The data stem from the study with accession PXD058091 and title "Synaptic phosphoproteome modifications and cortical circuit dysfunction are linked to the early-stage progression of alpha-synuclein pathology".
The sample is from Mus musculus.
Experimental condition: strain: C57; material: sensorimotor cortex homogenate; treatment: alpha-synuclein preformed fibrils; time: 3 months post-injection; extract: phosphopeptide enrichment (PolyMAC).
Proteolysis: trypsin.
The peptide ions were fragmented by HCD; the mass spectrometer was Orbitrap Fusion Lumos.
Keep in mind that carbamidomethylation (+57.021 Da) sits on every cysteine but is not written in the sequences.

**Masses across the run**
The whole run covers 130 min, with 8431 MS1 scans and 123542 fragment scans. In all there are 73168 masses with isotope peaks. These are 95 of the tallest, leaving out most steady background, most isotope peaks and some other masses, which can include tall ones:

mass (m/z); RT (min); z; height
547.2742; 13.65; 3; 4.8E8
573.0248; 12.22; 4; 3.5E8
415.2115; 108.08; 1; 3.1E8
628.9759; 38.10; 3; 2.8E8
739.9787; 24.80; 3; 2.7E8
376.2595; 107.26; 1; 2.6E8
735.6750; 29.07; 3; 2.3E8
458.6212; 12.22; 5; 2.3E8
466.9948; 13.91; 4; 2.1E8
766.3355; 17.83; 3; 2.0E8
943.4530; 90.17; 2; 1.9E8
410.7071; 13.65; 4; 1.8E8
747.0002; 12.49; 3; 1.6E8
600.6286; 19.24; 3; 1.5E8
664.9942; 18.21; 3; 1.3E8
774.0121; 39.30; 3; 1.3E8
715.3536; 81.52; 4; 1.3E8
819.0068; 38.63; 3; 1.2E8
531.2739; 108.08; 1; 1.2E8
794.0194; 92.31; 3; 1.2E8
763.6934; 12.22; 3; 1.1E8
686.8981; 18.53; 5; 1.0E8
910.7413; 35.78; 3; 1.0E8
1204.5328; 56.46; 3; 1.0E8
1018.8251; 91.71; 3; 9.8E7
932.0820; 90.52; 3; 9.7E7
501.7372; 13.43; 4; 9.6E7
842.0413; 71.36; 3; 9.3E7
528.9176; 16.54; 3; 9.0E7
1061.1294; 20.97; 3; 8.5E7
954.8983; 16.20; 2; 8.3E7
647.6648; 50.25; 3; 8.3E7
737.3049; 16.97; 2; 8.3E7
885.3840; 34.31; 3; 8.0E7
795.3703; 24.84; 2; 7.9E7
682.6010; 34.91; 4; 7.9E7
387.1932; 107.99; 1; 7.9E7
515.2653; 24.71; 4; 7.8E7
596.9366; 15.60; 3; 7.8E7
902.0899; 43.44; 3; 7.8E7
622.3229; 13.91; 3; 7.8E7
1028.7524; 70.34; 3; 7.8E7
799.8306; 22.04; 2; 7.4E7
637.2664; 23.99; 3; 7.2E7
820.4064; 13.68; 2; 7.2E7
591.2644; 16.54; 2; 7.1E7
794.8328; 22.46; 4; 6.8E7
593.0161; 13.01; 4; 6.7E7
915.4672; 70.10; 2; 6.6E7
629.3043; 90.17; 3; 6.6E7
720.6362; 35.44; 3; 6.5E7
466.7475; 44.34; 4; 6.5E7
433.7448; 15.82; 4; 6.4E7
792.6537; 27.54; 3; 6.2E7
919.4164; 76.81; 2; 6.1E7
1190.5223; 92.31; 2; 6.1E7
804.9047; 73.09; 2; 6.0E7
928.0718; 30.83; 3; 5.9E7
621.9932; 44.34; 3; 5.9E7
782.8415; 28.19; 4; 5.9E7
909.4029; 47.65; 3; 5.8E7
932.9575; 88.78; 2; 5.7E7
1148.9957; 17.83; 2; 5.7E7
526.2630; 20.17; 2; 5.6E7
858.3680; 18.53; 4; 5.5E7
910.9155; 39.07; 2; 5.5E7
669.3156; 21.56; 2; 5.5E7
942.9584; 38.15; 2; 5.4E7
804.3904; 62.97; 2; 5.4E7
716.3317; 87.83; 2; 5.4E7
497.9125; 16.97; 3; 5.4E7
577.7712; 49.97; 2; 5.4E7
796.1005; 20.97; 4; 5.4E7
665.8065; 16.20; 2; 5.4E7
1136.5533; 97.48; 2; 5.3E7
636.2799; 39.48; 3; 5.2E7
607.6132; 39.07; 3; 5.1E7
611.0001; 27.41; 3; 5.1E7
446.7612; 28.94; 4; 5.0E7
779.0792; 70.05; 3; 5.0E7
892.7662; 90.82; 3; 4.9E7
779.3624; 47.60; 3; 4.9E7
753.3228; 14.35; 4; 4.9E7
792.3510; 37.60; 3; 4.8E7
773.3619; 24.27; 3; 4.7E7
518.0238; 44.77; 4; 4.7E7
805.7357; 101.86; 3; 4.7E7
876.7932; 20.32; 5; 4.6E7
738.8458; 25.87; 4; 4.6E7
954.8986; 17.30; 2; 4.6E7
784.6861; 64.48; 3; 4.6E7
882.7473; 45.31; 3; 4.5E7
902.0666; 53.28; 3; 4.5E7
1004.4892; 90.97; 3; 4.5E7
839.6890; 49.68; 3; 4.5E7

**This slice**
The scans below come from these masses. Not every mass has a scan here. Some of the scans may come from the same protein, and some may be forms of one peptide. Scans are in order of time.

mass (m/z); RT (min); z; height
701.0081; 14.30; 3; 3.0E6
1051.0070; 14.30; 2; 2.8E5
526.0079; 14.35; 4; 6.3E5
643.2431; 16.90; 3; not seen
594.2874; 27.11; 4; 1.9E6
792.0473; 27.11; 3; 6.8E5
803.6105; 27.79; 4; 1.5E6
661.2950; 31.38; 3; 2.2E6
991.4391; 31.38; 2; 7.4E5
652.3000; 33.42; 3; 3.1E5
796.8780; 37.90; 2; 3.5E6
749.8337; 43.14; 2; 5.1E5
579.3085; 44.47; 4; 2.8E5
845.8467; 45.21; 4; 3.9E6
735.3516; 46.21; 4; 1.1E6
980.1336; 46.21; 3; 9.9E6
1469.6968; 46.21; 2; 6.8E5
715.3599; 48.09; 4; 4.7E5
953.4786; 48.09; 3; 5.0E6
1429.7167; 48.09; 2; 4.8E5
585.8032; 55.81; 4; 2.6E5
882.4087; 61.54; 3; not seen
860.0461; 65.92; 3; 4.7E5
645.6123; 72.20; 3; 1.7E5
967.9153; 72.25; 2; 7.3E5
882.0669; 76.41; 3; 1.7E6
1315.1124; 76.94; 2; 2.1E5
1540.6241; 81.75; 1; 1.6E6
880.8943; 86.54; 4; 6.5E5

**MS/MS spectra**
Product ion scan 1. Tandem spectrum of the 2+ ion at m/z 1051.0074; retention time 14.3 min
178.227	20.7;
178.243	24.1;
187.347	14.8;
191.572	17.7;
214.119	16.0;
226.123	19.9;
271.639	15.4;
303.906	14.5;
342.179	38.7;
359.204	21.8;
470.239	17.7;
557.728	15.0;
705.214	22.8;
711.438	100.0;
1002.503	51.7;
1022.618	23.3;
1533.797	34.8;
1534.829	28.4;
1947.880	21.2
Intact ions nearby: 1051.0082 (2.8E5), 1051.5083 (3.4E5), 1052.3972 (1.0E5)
Peptide: VNQQPNANDKNS[Phospho]PPKEIK
ID confidence: 90%
Runners-up: nothing close
Source protein: Ubiquitin carboxyl-terminal hydrolase 14 (Usp14, Q9JMA1)
Fragment matches: b2+ at 214.119; b3+ at 342.179; b4+ at 470.239; y6+ at 711.438; y9-H3PO4+ at 1022.618; y14-H3PO4+ at 1533.797

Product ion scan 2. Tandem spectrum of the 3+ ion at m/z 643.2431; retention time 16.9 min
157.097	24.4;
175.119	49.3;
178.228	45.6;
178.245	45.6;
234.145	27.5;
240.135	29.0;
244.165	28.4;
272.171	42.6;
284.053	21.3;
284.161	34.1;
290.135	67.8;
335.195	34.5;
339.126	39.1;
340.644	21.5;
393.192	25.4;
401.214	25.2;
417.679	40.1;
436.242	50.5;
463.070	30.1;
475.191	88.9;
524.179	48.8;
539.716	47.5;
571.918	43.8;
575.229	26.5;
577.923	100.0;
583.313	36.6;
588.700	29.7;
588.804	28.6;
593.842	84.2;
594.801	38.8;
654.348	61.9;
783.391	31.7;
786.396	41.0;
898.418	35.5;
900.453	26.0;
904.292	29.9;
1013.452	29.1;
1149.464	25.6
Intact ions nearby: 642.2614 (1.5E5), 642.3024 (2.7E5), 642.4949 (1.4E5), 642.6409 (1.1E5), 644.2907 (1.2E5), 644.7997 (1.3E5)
Peptide: RTHS[Phospho]DAS[Phospho]DDEAFTTSK
ID confidence: 70%
Runners-up: RT[Phospho]HSDAS[Phospho]DDEAFTTSK (25%)
Localization is not certain.
Source protein: Rho GTPase-activating protein 5 (Arhgap5, P97393)
Fragment matches, taking the likeliest candidate: y2+ at 234.145; b5-H3PO4++ at 290.135; y3+ at 335.195; b5++ at 339.126; y4+ at 436.242; b9-H3PO4++ at 524.179; y5+ at 583.313; b10-H3PO4++ at 588.700; y6+ at 654.348; y7+ at 783.391; y8+ at 898.418; y9+ at 1013.452

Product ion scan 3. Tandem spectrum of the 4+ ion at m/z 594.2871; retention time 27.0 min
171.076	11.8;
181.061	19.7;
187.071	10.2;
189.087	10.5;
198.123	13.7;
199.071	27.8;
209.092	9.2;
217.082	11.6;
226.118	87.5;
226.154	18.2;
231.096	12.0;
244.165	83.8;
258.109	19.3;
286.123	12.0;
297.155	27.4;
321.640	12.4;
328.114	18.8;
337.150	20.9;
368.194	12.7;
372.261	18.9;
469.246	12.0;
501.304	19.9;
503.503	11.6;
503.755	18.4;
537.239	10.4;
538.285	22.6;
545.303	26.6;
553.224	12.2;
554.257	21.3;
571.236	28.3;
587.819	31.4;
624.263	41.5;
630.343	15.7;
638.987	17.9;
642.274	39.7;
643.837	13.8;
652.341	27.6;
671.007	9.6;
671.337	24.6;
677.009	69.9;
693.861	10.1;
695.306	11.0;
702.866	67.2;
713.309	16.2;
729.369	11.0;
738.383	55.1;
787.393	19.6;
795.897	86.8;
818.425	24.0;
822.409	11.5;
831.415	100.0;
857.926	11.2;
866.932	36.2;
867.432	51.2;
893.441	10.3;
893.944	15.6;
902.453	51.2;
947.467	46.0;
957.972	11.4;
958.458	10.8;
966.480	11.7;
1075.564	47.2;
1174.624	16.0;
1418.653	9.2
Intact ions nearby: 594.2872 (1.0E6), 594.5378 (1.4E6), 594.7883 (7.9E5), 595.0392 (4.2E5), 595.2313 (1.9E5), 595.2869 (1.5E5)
Peptide: ESEPQAAADATEVKESTEEKPK
ID confidence: 99%
Runners-up: nothing close
Source protein: Brain acid soluble protein 1 (Basp1, Q91XV3)
Fragment matches: int AD at 187.071; a2+ at 189.087; int PQ-CO at 198.123; b2-H2O+ at 199.071; b2+ at 217.082; int PQ at 226.118; y2-H2O+ at 226.154; int TE at 231.096; y2+ at 244.165; int AAD at 258.109; int PQA at 297.155; b3-H2O+ at 328.114; int PQAA at 368.194; y3+ at 372.261; y4+ at 501.304; y9++ at 538.285; b5-H2O+ at 553.224; int PQAAAD at 554.257; b5+ at 571.236; y10++ at 587.819; b6-H2O+ at 624.263; y5+ at 630.343; b6+ at 642.274; y11++ at 652.341; y19+++ at 677.009; y12-H2O++ at 693.861; b7-H2O+ at 695.306; y12++ at 702.866; b7+ at 713.309; y13++ at 738.383; y14++ at 795.897; y7+ at 818.425; y15-H2O++ at 822.409; y15++ at 831.415; y16-H2O++ at 857.926; y16++ at 866.932; y16++ 13C at 867.432; y17-H2O++ at 893.441; y17-NH3++ at 893.944; y17++ at 902.453; y8+ at 947.467; y18-NH3++ at 957.972; y18++ at 966.480; y9+ at 1075.564; y10+ at 1174.624

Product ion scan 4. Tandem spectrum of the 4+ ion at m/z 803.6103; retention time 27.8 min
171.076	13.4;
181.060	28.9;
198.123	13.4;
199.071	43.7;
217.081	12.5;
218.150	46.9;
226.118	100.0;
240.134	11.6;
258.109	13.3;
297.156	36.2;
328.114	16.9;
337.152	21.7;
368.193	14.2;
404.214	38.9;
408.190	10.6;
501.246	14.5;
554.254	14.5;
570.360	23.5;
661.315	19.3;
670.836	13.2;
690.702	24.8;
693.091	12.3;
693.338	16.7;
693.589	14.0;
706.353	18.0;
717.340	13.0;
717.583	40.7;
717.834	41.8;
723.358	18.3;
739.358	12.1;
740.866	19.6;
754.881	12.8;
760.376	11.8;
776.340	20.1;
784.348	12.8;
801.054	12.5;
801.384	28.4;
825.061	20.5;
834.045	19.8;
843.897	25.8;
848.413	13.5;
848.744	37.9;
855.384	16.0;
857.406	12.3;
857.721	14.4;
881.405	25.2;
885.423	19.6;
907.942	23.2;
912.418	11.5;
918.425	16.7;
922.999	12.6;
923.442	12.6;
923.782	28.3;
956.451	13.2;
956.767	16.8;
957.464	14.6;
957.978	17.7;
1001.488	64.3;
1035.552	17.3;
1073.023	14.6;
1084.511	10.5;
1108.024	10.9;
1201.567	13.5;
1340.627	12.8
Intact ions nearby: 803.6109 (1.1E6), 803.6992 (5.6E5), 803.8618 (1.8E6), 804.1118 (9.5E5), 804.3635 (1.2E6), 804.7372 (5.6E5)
Peptide: ESEPQAAADATEVKES[Phospho]TEEKPKDAADGEAK
ID confidence: 60%
Runners-up: ESEPQAAADATEVKEST[Phospho]EEKPKDAADGEAK (30%)
Localization is not certain.
Source protein: Brain acid soluble protein 1 (Basp1, Q91XV3)
Fragment matches, taking the likeliest candidate: b2-H2O+ at 199.071; b2+ at 217.081; y2+ at 218.150; int AAD at 258.109; int PQA at 297.156; b3-H2O+ at 328.114; int PQAA at 368.193; y4+ at 404.214; y10++ at 501.246; int PQAAAD at 554.254; y7+ at 661.315; y8+ at 776.340; b8+ at 784.348; y16-H3PO4++ at 843.897; y17-H3PO4++ at 907.942; y18-H3PO4++ at 957.464; y10+ at 1001.488; y21-H3PO4++ at 1108.024

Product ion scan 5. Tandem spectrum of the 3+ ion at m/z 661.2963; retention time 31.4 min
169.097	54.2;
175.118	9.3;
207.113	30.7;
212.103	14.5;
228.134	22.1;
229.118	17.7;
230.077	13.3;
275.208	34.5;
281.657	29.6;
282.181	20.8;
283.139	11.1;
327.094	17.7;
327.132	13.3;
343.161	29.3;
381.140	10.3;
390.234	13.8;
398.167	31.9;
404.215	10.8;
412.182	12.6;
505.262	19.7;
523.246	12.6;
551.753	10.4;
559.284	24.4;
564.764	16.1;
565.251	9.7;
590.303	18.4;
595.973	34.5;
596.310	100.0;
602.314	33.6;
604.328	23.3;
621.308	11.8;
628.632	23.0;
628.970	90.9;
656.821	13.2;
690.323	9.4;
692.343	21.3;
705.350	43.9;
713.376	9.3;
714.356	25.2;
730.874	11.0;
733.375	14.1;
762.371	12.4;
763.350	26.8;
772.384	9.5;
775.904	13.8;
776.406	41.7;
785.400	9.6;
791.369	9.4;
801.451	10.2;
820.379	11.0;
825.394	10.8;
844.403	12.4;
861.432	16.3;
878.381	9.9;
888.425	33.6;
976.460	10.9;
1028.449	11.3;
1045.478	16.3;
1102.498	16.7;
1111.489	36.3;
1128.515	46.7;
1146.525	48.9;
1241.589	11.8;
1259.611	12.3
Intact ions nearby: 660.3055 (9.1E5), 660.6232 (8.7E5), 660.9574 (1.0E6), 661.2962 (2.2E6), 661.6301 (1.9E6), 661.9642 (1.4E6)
Peptide: GGIDNPAITS[Phospho]DQEVDDKK
ID confidence: 98%
Runners-up: nothing close
Source protein: Rho GTPase-activating protein 5 (Arhgap5, P97393)
Fragment matches: b3+ at 228.134; y2+ at 275.208; int PAI at 282.181; int NPA at 283.139; int DNP at 327.132; b4+ at 343.161; y3+ at 390.234; int DNPA at 398.167; y4+ at 505.262; y9-H3PO4++ at 523.246; y5+ at 604.328; parent-H3PO4+++ at 628.632; y13-H3PO4++ at 714.356; y6+ at 733.375; y13++ at 763.350; y7-NH3+ at 844.403; y7+ at 861.432; y8+ at 976.460; y9-H3PO4+ at 1045.478; y10-H3PO4+ at 1146.525; y11-H3PO4+ at 1259.611
Probably mixed in: QHSQTPSTLNPTMPASER [z=3] - y1+ at 175.118; y5+ at 559.284; y6+ at 690.323; y7+ at 791.369; y8+ at 888.425

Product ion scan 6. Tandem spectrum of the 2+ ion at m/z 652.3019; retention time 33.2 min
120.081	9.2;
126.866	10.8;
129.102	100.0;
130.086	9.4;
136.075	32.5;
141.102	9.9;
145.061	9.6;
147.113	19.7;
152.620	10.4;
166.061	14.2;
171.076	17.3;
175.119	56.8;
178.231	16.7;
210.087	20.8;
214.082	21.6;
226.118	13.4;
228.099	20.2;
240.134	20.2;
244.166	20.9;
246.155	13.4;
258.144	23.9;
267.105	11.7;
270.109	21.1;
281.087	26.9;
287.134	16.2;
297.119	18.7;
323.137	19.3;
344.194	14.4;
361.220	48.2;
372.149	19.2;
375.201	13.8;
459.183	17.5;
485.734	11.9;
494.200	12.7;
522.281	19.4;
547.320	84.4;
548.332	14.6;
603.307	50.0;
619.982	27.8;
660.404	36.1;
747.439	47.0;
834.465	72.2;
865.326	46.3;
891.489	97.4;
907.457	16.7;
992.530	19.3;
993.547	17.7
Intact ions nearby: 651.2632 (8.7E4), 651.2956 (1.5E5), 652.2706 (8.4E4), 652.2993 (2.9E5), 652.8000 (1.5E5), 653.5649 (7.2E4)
Peptide: SGS[Phospho]TGSSLSVSVR
ID confidence: 85%
Runners-up: S[Phospho]GSTGSSLSVSVR (10%)
Localization is not certain.
Source protein: Brefeldin A-inhibited guanine nucleotide-exchange protein 3 (Arfgef3, Q3UGY8)
Fragment matches, taking the likeliest candidate: b2+ at 145.061; y1+ at 175.119; b3-H3PO4+ at 214.082; y3-NH3+ at 344.194; y3+ at 361.220; b5-H3PO4+ at 372.149; b6-H3PO4+ at 459.183; y5+ at 547.320; parent-H3PO4++ at 603.307; y6+ at 660.404; y7+ at 747.439; y8+ at 834.465; y9+ at 891.489; y10+ at 992.530

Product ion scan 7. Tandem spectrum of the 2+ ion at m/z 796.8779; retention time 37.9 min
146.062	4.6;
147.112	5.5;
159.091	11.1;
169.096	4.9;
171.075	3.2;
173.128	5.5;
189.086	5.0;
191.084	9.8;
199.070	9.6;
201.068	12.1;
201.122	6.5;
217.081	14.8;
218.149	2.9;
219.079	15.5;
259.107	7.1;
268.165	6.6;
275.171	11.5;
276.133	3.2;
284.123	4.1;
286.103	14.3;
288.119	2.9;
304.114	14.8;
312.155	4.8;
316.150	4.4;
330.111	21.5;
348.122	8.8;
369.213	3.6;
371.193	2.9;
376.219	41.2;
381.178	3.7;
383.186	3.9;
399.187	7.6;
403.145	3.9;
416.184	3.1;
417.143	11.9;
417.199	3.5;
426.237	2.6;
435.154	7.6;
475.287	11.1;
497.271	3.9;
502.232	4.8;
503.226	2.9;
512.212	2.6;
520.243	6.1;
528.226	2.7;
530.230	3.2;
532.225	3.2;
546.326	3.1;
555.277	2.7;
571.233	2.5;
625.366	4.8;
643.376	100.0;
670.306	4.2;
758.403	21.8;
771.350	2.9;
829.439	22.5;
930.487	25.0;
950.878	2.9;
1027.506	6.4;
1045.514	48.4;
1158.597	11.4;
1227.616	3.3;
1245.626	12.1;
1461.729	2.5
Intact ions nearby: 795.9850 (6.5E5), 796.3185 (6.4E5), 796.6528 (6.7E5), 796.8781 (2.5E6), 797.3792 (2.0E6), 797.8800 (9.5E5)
Peptide: MSESLDTADPAVTGAK
ID confidence: 99%
Runners-up: nothing close
Source protein: Ras-related protein Rab-3A (Rab3a, P63011)
Fragment matches: y1+ at 147.112; int PA at 169.096; int SE-CO at 189.086; a2+ at 191.084; int SE-H2O at 199.070; b2-H2O+ at 201.068; y2-NH3+ at 201.122; int SE at 217.081; y2+ at 218.149; b2+ at 219.079; int PAV at 268.165; y3+ at 275.171; int ADP at 284.123; int SES-H2O at 286.103; int DTA at 288.119; int SES at 304.114; int SLD at 316.150; b3-H2O+ at 330.111; b3+ at 348.122; int PAVT at 369.213; y8-NH3++ at 371.193; y4+ at 376.219; int DTAD at 403.145; b4-H2O+ at 417.143; int SESL at 417.199; int PAVTG at 426.237; b4+ at 435.154; y5+ at 475.287; int PAVTGA at 497.271; b5-H2O+ at 530.230; y6+ at 546.326; y7-H2O+ at 625.366; y7+ at 643.376; y8+ at 758.403; y9+ at 829.439; y10+ at 930.487; y11-H2O+ at 1027.506; y11+ at 1045.514; y12+ at 1158.597; y13-H2O+ at 1227.616; y13+ at 1245.626

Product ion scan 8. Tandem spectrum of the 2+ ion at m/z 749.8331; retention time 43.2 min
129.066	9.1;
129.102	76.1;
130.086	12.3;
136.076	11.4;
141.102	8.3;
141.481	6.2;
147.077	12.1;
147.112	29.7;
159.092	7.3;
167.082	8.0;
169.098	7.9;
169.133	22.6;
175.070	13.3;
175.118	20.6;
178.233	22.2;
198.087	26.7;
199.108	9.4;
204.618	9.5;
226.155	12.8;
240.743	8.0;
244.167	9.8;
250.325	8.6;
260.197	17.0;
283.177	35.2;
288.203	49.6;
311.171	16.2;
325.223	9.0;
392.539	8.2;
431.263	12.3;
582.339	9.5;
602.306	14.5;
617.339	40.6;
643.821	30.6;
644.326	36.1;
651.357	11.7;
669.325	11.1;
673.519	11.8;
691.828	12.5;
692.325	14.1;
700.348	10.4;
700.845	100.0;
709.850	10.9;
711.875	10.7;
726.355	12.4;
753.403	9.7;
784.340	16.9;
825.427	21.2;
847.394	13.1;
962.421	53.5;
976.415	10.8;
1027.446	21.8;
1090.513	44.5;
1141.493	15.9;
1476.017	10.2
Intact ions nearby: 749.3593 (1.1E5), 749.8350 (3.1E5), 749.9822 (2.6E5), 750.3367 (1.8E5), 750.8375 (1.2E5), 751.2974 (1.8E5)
Peptide: GGT[Phospho]LKDDDWGNIK
ID confidence: 99%
Runners-up: nothing close
Source protein: Ubiquitin carboxyl-terminal hydrolase 14 (Usp14, Q9JMA1)
Fragment matches: y1-H2O+ at 129.102; y1-NH3+ at 130.086; y1+ at 147.112; immonium W at 159.092; b3-H3PO4+ at 198.087; y2+ at 260.197; b4-H3PO4+ at 311.171; y4+ at 431.263; y10++ at 602.306; y5+ at 617.339; y11-H3PO4++ at 643.821; y11-H3PO4++ 13C at 644.326; b7-H3PO4+ at 669.325; parent-H3PO4++ at 700.845; b8-H3PO4+ at 784.340; y7+ at 847.394; y8+ at 962.421; b10-H3PO4+ at 1027.446; y9+ at 1090.513; b11-H3PO4+ at 1141.493

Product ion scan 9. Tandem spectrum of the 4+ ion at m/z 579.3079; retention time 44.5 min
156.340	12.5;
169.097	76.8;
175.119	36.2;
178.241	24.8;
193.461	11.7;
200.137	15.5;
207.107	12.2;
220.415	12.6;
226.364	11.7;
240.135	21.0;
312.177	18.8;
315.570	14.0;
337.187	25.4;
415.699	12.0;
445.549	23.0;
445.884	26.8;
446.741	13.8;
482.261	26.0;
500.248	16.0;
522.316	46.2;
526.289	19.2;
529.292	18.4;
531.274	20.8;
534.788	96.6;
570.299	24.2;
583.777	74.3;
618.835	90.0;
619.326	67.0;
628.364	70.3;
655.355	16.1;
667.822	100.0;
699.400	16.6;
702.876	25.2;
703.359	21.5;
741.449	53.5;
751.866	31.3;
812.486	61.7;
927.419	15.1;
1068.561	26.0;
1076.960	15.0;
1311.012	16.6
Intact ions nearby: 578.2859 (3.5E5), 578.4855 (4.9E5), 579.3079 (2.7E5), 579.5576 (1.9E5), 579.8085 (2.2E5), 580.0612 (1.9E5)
Peptide: AKSELVLAPAPAPAATHS[Phospho]PLHR
ID confidence: 85%
Runners-up: AKSELVLAPAPAPAAT[Phospho]HSPLHR (10%)
Localization is not certain.
Source protein: Sphingosine kinase 2 (Sphk2, Q9JIA7)
Fragment matches, taking the likeliest candidate: int AP at 169.097; y1+ at 175.119; b2+ at 200.137; int APA at 240.135; y2+ at 312.177; int APAP at 337.187; y12+++ at 445.549; y12+++ 13C at 445.884; y4+ at 522.316; b5+ at 529.292; y10-H3PO4++ at 534.788; y10++ at 583.777; y12-H3PO4++ at 618.835; b6+ at 628.364; y12++ at 667.822; y14-H3PO4++ at 702.876; b7+ at 741.449; y14++ at 751.866; b8+ at 812.486; y7+ at 927.419; y10-H3PO4+ at 1068.561

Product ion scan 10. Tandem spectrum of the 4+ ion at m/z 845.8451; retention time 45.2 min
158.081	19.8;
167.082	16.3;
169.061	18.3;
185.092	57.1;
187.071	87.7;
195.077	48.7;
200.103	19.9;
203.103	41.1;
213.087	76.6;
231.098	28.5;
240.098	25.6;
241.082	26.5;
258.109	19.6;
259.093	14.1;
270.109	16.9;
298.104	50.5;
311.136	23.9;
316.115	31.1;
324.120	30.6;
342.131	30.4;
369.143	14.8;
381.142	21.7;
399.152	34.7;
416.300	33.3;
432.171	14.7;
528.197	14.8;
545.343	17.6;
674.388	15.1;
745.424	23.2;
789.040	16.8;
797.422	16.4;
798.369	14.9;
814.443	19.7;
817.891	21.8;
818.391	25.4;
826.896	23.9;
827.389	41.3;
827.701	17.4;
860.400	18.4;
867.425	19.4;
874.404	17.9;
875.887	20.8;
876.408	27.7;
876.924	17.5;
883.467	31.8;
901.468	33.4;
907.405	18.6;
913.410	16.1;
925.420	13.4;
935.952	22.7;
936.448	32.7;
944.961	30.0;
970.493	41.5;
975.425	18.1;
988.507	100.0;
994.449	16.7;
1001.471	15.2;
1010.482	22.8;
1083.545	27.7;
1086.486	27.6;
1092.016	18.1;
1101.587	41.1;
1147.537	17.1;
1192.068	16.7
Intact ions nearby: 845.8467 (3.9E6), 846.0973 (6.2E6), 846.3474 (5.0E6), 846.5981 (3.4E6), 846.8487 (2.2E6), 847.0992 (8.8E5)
Peptide: ETEGEEQAQYMHVGS[Phospho]CQHLSSS[Phospho]AEELRK
ID confidence: 80%
Runners-up: ETEGEEQAQYMHVGS[Phospho]CQHLSS[Phospho]SAEELRK (10%)
Localization is not certain.
Source protein: Potassium voltage-gated channel subfamily A member 3 (Kcna3, P16390)
Fragment matches, taking the likeliest candidate: a2+ at 203.103; b2-H2O+ at 213.087; b2+ at 231.098; int EGE-H2O at 298.104; int EGE at 316.115; b3-H2O+ at 342.131; b4-H2O+ at 399.152; y3+ at 416.300; int YMH at 432.171; b5-H2O+ at 528.197; y4+ at 545.343; y5+ at 674.388; y6+ at 745.424; y7-H3PO4+ at 814.443; y15-H3PO4++ at 875.887; y16-H3PO4++ at 925.420; y9-H3PO4+ at 988.507; y9+ at 1086.486; y10-H3PO4+ at 1101.587

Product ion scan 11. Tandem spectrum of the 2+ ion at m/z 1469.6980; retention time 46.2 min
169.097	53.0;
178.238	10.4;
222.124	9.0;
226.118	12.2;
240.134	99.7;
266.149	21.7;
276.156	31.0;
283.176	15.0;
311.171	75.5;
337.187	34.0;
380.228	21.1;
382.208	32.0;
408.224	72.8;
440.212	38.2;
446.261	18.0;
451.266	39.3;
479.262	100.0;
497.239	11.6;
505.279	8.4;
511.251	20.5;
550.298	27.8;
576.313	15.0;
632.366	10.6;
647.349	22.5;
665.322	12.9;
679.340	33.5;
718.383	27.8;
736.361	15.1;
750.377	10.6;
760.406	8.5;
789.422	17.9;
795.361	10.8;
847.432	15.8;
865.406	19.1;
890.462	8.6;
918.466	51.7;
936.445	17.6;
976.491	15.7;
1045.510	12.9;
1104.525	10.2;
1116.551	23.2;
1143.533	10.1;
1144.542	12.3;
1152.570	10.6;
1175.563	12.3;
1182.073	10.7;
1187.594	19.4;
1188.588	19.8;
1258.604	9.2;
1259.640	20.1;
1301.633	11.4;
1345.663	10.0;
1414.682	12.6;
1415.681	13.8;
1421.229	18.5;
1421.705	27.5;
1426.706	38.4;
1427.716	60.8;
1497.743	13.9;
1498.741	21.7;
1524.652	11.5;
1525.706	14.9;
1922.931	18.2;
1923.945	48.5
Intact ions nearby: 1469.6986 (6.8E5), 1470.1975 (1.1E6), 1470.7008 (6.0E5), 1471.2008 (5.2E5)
Peptide: APAPAAPAAAEPQAEAPAAAAS[Phospho]SEQSVAVKE
ID confidence: 90%
Runners-up: APAPAAPAAAEPQAEAPAAAASS[Phospho]EQSVAVKE (5%)
Localization is not certain.
Source protein: Brain acid soluble protein 1 (Basp1, Q91XV3)
Fragment matches, taking the likeliest candidate: b2+ at 169.097; b3-H2O+ at 222.124; int PQ at 226.118; b3+ at 240.134; int PAP at 266.149; y2+ at 276.156; int APAA at 311.171; b4+ at 337.187; a5+ at 380.228; int PAAAA at 382.208; b5+ at 408.224; int PAAAE at 440.212; y4+ at 446.261; a6+ at 451.266; b6+ at 479.262; int PAPAAP at 505.279; b7+ at 576.313; y6+ at 632.366; b8+ at 647.349; b9+ at 718.383; b10+ at 789.422; b11+ at 918.466; y9+ at 976.491; y10-H3PO4+ at 1045.510; y11-H3PO4+ at 1116.551; y12-H3PO4+ at 1187.594; y12-H3PO4+ 13C at 1188.588; b16+ at 1414.682; b16+ 13C at 1415.681; y15-H3PO4+ at 1426.706; y15-H3PO4+ 13C at 1427.716; y16-H3PO4+ at 1497.743; y16-H3PO4+ 13C at 1498.741; y20-H3PO4+ at 1922.931

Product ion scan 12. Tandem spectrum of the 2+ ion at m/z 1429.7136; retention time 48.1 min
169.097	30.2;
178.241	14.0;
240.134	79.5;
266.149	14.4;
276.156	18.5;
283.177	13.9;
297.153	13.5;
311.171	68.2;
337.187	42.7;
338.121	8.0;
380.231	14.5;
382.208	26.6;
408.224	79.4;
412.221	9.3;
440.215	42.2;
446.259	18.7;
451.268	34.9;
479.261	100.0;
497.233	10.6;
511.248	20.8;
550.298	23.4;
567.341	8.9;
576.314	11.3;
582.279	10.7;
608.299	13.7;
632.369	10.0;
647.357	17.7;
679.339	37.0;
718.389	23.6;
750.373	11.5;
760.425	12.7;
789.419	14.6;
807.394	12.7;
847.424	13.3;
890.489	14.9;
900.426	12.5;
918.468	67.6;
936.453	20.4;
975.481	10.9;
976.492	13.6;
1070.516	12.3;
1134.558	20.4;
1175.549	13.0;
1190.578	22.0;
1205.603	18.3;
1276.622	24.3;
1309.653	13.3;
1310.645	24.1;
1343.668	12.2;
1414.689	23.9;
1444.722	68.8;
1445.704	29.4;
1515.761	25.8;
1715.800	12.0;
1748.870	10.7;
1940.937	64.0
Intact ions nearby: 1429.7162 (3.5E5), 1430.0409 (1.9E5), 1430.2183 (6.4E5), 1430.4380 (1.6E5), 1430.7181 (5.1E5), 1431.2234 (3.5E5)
Against scan 11, the neutral mass is about 79.97 Da lighter. Recurring here: scan 11's b9+, b10+, b11+, b16+, y2+, y4+, y6+ and y9+.
Peptide: APAPAAPAAAEPQAEAPAAAASSEQSVAVKE
ID confidence: 99%
Runners-up: nothing close
Source protein: Brain acid soluble protein 1 (Basp1, Q91XV3)
Fragment matches: b2+ at 169.097; b3+ at 240.134; int PAP at 266.149; y2+ at 276.156; int PQA at 297.153; int APAA at 311.171; b4+ at 337.187; a5+ at 380.231; int PAAAA at 382.208; b5+ at 408.224; int PAAAE at 440.215; y4+ at 446.259; a6+ at 451.268; b6+ at 479.261; int PQAEA at 497.233; b7+ at 576.314; y6+ at 632.369; b8+ at 647.357; b9+ at 718.389; y7+ at 760.425; b10+ at 789.419; b11+ at 918.468; y9+ at 976.492; y11+ at 1134.558; y25++ at 1190.578; y12+ at 1205.603; y13+ at 1276.622; b15+ at 1343.668; b16+ at 1414.689; y15+ at 1444.722; y16+ at 1515.761; y20+ at 1940.937

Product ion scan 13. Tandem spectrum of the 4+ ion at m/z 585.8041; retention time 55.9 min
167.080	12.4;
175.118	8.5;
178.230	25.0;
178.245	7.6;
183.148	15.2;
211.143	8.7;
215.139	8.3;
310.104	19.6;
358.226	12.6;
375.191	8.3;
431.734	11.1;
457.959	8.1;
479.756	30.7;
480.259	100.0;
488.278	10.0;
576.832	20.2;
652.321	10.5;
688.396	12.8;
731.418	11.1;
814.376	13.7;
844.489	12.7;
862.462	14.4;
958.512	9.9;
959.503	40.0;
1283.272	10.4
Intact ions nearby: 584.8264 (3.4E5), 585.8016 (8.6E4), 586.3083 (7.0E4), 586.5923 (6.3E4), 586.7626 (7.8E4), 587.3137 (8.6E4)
Peptide: GFLEKEAAIVS[Phospho]RPLNPFM[Oxidation]PK
ID confidence: 45%
Runners-up: nothing close
Source protein: Nitric oxide synthase-interacting protein (Nosip, Q9D6T0), if the peptide is right
Fragment matches: y6++ at 375.191; y7++ at 431.734; y8++ at 480.259; y7+ at 862.462; y8+ at 959.503

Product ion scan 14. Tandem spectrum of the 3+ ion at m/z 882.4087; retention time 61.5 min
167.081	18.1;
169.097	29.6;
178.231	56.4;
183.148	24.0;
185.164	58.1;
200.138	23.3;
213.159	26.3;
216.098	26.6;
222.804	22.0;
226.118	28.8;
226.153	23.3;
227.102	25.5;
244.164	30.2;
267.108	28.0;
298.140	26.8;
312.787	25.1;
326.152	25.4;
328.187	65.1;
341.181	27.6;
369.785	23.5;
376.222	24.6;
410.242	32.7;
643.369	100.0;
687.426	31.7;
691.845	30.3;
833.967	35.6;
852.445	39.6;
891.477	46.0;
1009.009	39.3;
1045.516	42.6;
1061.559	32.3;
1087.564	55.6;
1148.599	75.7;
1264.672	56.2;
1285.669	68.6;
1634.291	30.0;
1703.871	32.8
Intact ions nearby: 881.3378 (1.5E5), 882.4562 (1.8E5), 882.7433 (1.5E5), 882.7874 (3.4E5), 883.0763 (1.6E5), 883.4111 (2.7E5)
Peptide: LVDVICEKM[Oxidation]S[Phospho]ESLDTADPAVTGAK
ID confidence: 30%
Runners-up: LVDVICEKM[Oxidation]SES[Phospho]LDTADPAVTGAK (25%)
Localization is not certain.
Source protein: Ras-related protein Rab-3A (Rab3a, P63011), if the peptide is right
Fragment matches, taking the likeliest candidate: a2+ at 185.164; y2-H2O+ at 200.138; b2+ at 213.159; b3+ at 328.187; y4+ at 376.222; y11+ at 1045.516

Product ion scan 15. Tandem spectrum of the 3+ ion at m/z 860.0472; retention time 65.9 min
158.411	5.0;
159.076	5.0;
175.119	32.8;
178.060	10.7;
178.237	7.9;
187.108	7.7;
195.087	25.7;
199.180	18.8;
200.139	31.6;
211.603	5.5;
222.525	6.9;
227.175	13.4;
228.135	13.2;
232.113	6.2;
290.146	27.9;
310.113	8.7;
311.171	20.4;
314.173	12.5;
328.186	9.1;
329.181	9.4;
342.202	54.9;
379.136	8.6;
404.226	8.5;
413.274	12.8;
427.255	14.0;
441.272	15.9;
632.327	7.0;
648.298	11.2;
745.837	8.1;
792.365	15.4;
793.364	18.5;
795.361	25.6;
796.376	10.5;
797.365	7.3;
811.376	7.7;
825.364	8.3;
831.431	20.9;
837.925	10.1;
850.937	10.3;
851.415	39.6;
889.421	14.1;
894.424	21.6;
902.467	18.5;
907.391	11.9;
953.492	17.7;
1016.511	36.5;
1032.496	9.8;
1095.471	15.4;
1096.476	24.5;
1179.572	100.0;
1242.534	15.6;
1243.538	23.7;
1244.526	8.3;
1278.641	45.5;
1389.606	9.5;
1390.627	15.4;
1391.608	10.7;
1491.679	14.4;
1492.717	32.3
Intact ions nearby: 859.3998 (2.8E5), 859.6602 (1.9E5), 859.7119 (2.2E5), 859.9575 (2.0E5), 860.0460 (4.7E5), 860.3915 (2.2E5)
Peptide: GHDSPINAICVNS[Phospho]THVFTAADDR as its M+1 isotope
ID confidence: 50%
Runners-up: GHDSPINAICVNST[Phospho]HVFTAADDR as its M+1 isotope (30%); GHDS[Phospho]PINAICVNSTHVFTAADDR as its M+1 isotope (10%)
Localization is not certain.
Source protein: Kinesin-like protein KIF21A (Kif21a, Q9QXL2)
Fragment matches, taking the likeliest candidate: y1+ at 175.119; b2+ at 195.087; y2+ at 290.146; b3+ at 310.113; b4-H2O+ at 379.136; y6+ at 648.298; b8+ at 792.365; b15-H3PO4++ at 793.364; y7+ at 795.361; y8+ at 894.424

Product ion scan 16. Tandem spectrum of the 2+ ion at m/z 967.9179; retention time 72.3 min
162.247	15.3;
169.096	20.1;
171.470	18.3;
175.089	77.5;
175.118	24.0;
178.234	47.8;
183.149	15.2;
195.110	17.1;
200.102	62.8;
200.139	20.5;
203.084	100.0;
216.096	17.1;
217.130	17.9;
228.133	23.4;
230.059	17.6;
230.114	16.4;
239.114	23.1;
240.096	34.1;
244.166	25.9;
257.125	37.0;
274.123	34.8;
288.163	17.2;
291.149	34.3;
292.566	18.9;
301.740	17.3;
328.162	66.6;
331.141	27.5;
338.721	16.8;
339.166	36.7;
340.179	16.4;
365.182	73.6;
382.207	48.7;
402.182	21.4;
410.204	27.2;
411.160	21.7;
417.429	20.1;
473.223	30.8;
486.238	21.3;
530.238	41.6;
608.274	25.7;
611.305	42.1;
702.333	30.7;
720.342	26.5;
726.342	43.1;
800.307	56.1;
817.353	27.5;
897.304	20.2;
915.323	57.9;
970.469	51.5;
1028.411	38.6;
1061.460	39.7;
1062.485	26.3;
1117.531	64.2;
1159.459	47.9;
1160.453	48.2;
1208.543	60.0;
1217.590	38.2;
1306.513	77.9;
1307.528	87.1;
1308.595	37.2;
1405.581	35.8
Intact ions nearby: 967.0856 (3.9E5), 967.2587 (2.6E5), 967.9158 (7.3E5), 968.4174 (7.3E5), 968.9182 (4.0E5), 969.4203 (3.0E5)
Peptide: AMAQQVFMLDTQCS[Phospho]PK
ID confidence: 99%
Runners-up: nothing close
Source protein: Brefeldin A-inhibited guanine nucleotide-exchange protein 3 (Arfgef3, Q3UGY8)
Fragment matches: a2+ at 175.089; int AQ at 200.102; int QV-CO at 200.139; b2+ at 203.084; int QV at 228.133; int TQ at 230.114; y2+ at 244.166; int QQ at 257.125; b3+ at 274.123; int AQQ at 328.162; int MAQ at 331.141; b4+ at 402.182; y3+ at 411.160; y4-H3PO4+ at 473.223; b5+ at 530.238; b6-H2O+ at 611.305; y6-H3PO4+ at 702.333; y6+ at 800.307; y7-H3PO4+ at 817.353; y7-H2O+ at 897.304; y7+ at 915.323; y8+ at 1028.411; y9-H3PO4+ at 1061.460; b10-H2O+ at 1117.531; y9+ at 1159.459; y9+ 13C at 1160.453; y10-H3PO4+ at 1208.543; y10+ at 1306.513; y11+ at 1405.581

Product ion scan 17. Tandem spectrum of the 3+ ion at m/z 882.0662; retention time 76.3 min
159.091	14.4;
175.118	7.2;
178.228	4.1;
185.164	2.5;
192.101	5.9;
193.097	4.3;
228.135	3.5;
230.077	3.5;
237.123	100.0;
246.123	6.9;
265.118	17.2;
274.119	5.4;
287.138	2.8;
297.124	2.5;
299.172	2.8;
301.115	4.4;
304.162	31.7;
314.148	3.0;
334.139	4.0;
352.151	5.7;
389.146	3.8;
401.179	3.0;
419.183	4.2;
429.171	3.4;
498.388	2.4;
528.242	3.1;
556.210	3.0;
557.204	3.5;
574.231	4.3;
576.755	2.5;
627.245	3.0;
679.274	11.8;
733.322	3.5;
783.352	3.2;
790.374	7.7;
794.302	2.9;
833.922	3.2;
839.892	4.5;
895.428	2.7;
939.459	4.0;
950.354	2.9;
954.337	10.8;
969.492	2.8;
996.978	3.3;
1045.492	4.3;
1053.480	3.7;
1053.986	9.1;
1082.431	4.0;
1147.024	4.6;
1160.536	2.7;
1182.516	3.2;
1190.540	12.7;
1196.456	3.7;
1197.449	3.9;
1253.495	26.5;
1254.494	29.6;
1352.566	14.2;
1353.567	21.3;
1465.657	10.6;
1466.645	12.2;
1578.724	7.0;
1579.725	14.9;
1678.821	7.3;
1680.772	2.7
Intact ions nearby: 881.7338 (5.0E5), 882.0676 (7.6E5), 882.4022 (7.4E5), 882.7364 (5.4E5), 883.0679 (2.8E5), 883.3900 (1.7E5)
Peptide: TYSWDN[Deamidated]AQVLLVGNKCDMEDER
ID confidence: 25%
Runners-up: TYSWDNAQVLLVGN[Deamidated]KCDMEDER (15%); TYSWDNAQ[Deamidated]VLLVGNKCDMEDER (15%)
Localization is not certain.
Source protein: Ras-related protein Rab-3A (Rab3a, P63011), if the peptide is right
Fragment matches, taking the likeliest candidate: immonium W at 159.091; y1+ at 175.118; int QV at 228.135; a2+ at 237.123; int SW-CO at 246.123; b2+ at 265.118; int SW at 274.119; y2-NH3+ at 287.138; int AQV at 299.172; y2+ at 304.162; b3-H2O+ at 334.139; b3+ at 352.151; y6-NH3++ at 389.146; y3-H2O+ at 401.179; y3+ at 419.183; y10++ at 627.245; y5+ at 679.274; y12++ at 733.322; y6+ at 794.302; b8-NH3+ at 950.354; y7+ at 954.337; y18++ at 1053.986; y8+ at 1082.431; y19++ at 1147.024; y20++ at 1190.540; y9+ at 1196.456; y9+ 13C at 1197.449; y10+ at 1253.495; y10+ 13C at 1254.494; y11+ at 1352.566; y11+ 13C at 1353.567; y12+ at 1465.657; y13+ at 1578.724

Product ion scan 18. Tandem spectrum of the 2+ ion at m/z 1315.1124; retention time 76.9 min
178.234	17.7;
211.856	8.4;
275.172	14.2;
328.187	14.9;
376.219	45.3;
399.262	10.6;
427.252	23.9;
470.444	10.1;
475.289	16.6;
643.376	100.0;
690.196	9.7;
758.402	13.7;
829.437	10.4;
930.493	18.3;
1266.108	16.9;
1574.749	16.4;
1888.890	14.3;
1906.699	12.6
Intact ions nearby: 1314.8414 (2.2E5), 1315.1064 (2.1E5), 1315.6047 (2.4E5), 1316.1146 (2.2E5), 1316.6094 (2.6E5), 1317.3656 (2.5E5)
Peptide: LVDVICEKMSES[Phospho]LDTADPAVTGAK
ID confidence: 45%
Runners-up: LVDVICEKMS[Phospho]ESLDTADPAVTGAK (45%)
Localization is not certain.
Source protein: Ras-related protein Rab-3A (Rab3a, P63011)
Fragment matches, taking the likeliest candidate: y3+ at 275.172; b3+ at 328.187; y4+ at 376.219; a4+ at 399.262; b4+ at 427.252; y5+ at 475.289; y7+ at 643.376; y8+ at 758.402; y9+ at 829.437; y10+ at 930.493; parent-H3PO4++ at 1266.108; y16-H3PO4+ at 1574.749; b17-H3PO4+ at 1888.890

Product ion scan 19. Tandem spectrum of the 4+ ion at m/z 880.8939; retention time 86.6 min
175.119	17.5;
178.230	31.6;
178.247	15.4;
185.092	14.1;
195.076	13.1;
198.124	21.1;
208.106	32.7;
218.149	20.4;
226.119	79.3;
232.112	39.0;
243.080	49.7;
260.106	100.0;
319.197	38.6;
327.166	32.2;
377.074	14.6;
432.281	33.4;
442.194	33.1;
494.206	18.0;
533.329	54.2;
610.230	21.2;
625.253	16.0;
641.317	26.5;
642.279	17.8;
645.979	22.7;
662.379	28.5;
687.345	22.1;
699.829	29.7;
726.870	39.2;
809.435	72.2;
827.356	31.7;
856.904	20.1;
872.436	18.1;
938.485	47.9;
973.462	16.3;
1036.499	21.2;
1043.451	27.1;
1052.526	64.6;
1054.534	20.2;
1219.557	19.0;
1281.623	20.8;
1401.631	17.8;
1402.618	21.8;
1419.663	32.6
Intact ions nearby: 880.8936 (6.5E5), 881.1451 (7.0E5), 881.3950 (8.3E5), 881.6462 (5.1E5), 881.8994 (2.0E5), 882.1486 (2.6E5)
Peptide: VCPQTDAENATDNKLISESS[Phospho]PMNEFETLTAK
ID confidence: 40%
Runners-up: VCPQTDAENATDNKLISES[Phospho]SPMNEFETLTAK (20%); VCPQTDAENATDNKLIS[Phospho]ESSPMNEFETLTAK (10%); VCPQT[Phospho]DAENATDNKLISESSPMNEFETLTAK (10%)
Localization is not certain.
Source protein: Kinesin-like protein KIF21A (Kif21a, Q9QXL2), if the peptide is right
Fragment matches, taking the likeliest candidate: y2+ at 218.149; a2+ at 232.112; b2+ at 260.106; y3+ at 319.197; int PQT at 327.166; y4+ at 432.281; int PQTD at 442.194; y5+ at 533.329; y7+ at 809.435; y8+ at 938.485; y9+ at 1052.526; y25-H2O++ at 1401.631

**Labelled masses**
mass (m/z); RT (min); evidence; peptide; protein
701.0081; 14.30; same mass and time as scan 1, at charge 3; VNQQPNANDKNS[Phospho]PPKEIK; Usp14
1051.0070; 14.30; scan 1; VNQQPNANDKNS[Phospho]PPKEIK; Usp14
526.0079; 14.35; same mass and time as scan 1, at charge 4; VNQQPNANDKNS[Phospho]PPKEIK; Usp14
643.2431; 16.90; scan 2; RTHS[Phospho]DAS[Phospho]DDEAFTTSK (site uncertain); Arhgap5
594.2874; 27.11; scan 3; ESEPQAAADATEVKESTEEKPK; Basp1
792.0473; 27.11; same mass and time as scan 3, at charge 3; ESEPQAAADATEVKESTEEKPK; Basp1
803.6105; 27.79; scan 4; ESEPQAAADATEVKES[Phospho]TEEKPKDAADGEAK (site uncertain); Basp1
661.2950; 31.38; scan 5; GGIDNPAITS[Phospho]DQEVDDKK; Arhgap5
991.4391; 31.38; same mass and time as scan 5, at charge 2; GGIDNPAITS[Phospho]DQEVDDKK; Arhgap5
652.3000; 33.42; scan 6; SGS[Phospho]TGSSLSVSVR (site uncertain); Arfgef3
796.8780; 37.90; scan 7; MSESLDTADPAVTGAK; Rab3a
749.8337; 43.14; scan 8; GGT[Phospho]LKDDDWGNIK; Usp14
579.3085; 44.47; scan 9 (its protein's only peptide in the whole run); AKSELVLAPAPAPAATHS[Phospho]PLHR (site uncertain); Sphk2 (rests on one peptide)
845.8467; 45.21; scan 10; ETEGEEQAQYMHVGS[Phospho]CQHLSSS[Phospho]AEELRK (site uncertain); Kcna3
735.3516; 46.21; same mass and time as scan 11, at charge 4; APAPAAPAAAEPQAEAPAAAAS[Phospho]SEQSVAVKE (site uncertain); Basp1
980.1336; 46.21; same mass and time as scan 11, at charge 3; APAPAAPAAAEPQAEAPAAAAS[Phospho]SEQSVAVKE (site uncertain); Basp1
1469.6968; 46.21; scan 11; APAPAAPAAAEPQAEAPAAAAS[Phospho]SEQSVAVKE (site uncertain); Basp1
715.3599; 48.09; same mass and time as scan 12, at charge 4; APAPAAPAAAEPQAEAPAAAASSEQSVAVKE; Basp1
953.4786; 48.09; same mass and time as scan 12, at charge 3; APAPAAPAAAEPQAEAPAAAASSEQSVAVKE; Basp1
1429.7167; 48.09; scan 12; APAPAAPAAAEPQAEAPAAAASSEQSVAVKE; Basp1
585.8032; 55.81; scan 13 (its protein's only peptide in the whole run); GFLEKEAAIVS[Phospho]RPLNPFM[Oxidation]PK (only a guess); Nosip, if the peptide is right (rests on one peptide)
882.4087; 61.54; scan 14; LVDVICEKM[Oxidation]S[Phospho]ESLDTADPAVTGAK (only a guess); Rab3a, if the peptide is right
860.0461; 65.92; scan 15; GHDSPINAICVNS[Phospho]THVFTAADDR as its M+1 isotope (site uncertain); Kif21a
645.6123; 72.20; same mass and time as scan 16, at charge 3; AMAQQVFMLDTQCS[Phospho]PK; Arfgef3
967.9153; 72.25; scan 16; AMAQQVFMLDTQCS[Phospho]PK; Arfgef3
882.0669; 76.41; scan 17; TYSWDN[Deamidated]AQVLLVGNKCDMEDER (only a guess); Rab3a, if the peptide is right
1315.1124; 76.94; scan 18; LVDVICEKMSES[Phospho]LDTADPAVTGAK (site uncertain); Rab3a
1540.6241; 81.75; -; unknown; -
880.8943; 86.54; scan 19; VCPQTDAENATDNKLISESS[Phospho]PMNEFETLTAK (only a guess); Kif21a, if the peptide is right

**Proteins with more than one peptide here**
- Scans 1 and 8: 2 peptides of Ubiquitin carboxyl-terminal hydrolase 14 (Usp14, Q9JMA1). These scans cover residues 50-62 and 382-399 of its 493 residues.
- Scans 2 and 5: 2 peptides of Rho GTPase-activating protein 5 (Arhgap5, P97393). These scans cover residues 1171-1186 and 1210-1227 of its 1503 residues.
- Scans 3, 4, 11 and 12: 3 peptides of Brain acid soluble protein 1 (Basp1, Q91XV3). These scans cover residues 39-68 and 196-226 of its 226 residues.
- Scans 6 and 16: 2 peptides of Brefeldin A-inhibited guanine nucleotide-exchange protein 3 (Arfgef3, Q3UGY8). These scans cover residues 1658-1673 and 2088-2100 of its 2170 residues.
- Scans 7 and 18: 2 peptides of Ras-related protein Rab-3A (Rab3a, P63011). These scans cover residues 179-202 of its 220 residues. Scans 14 and 17 may belong here too.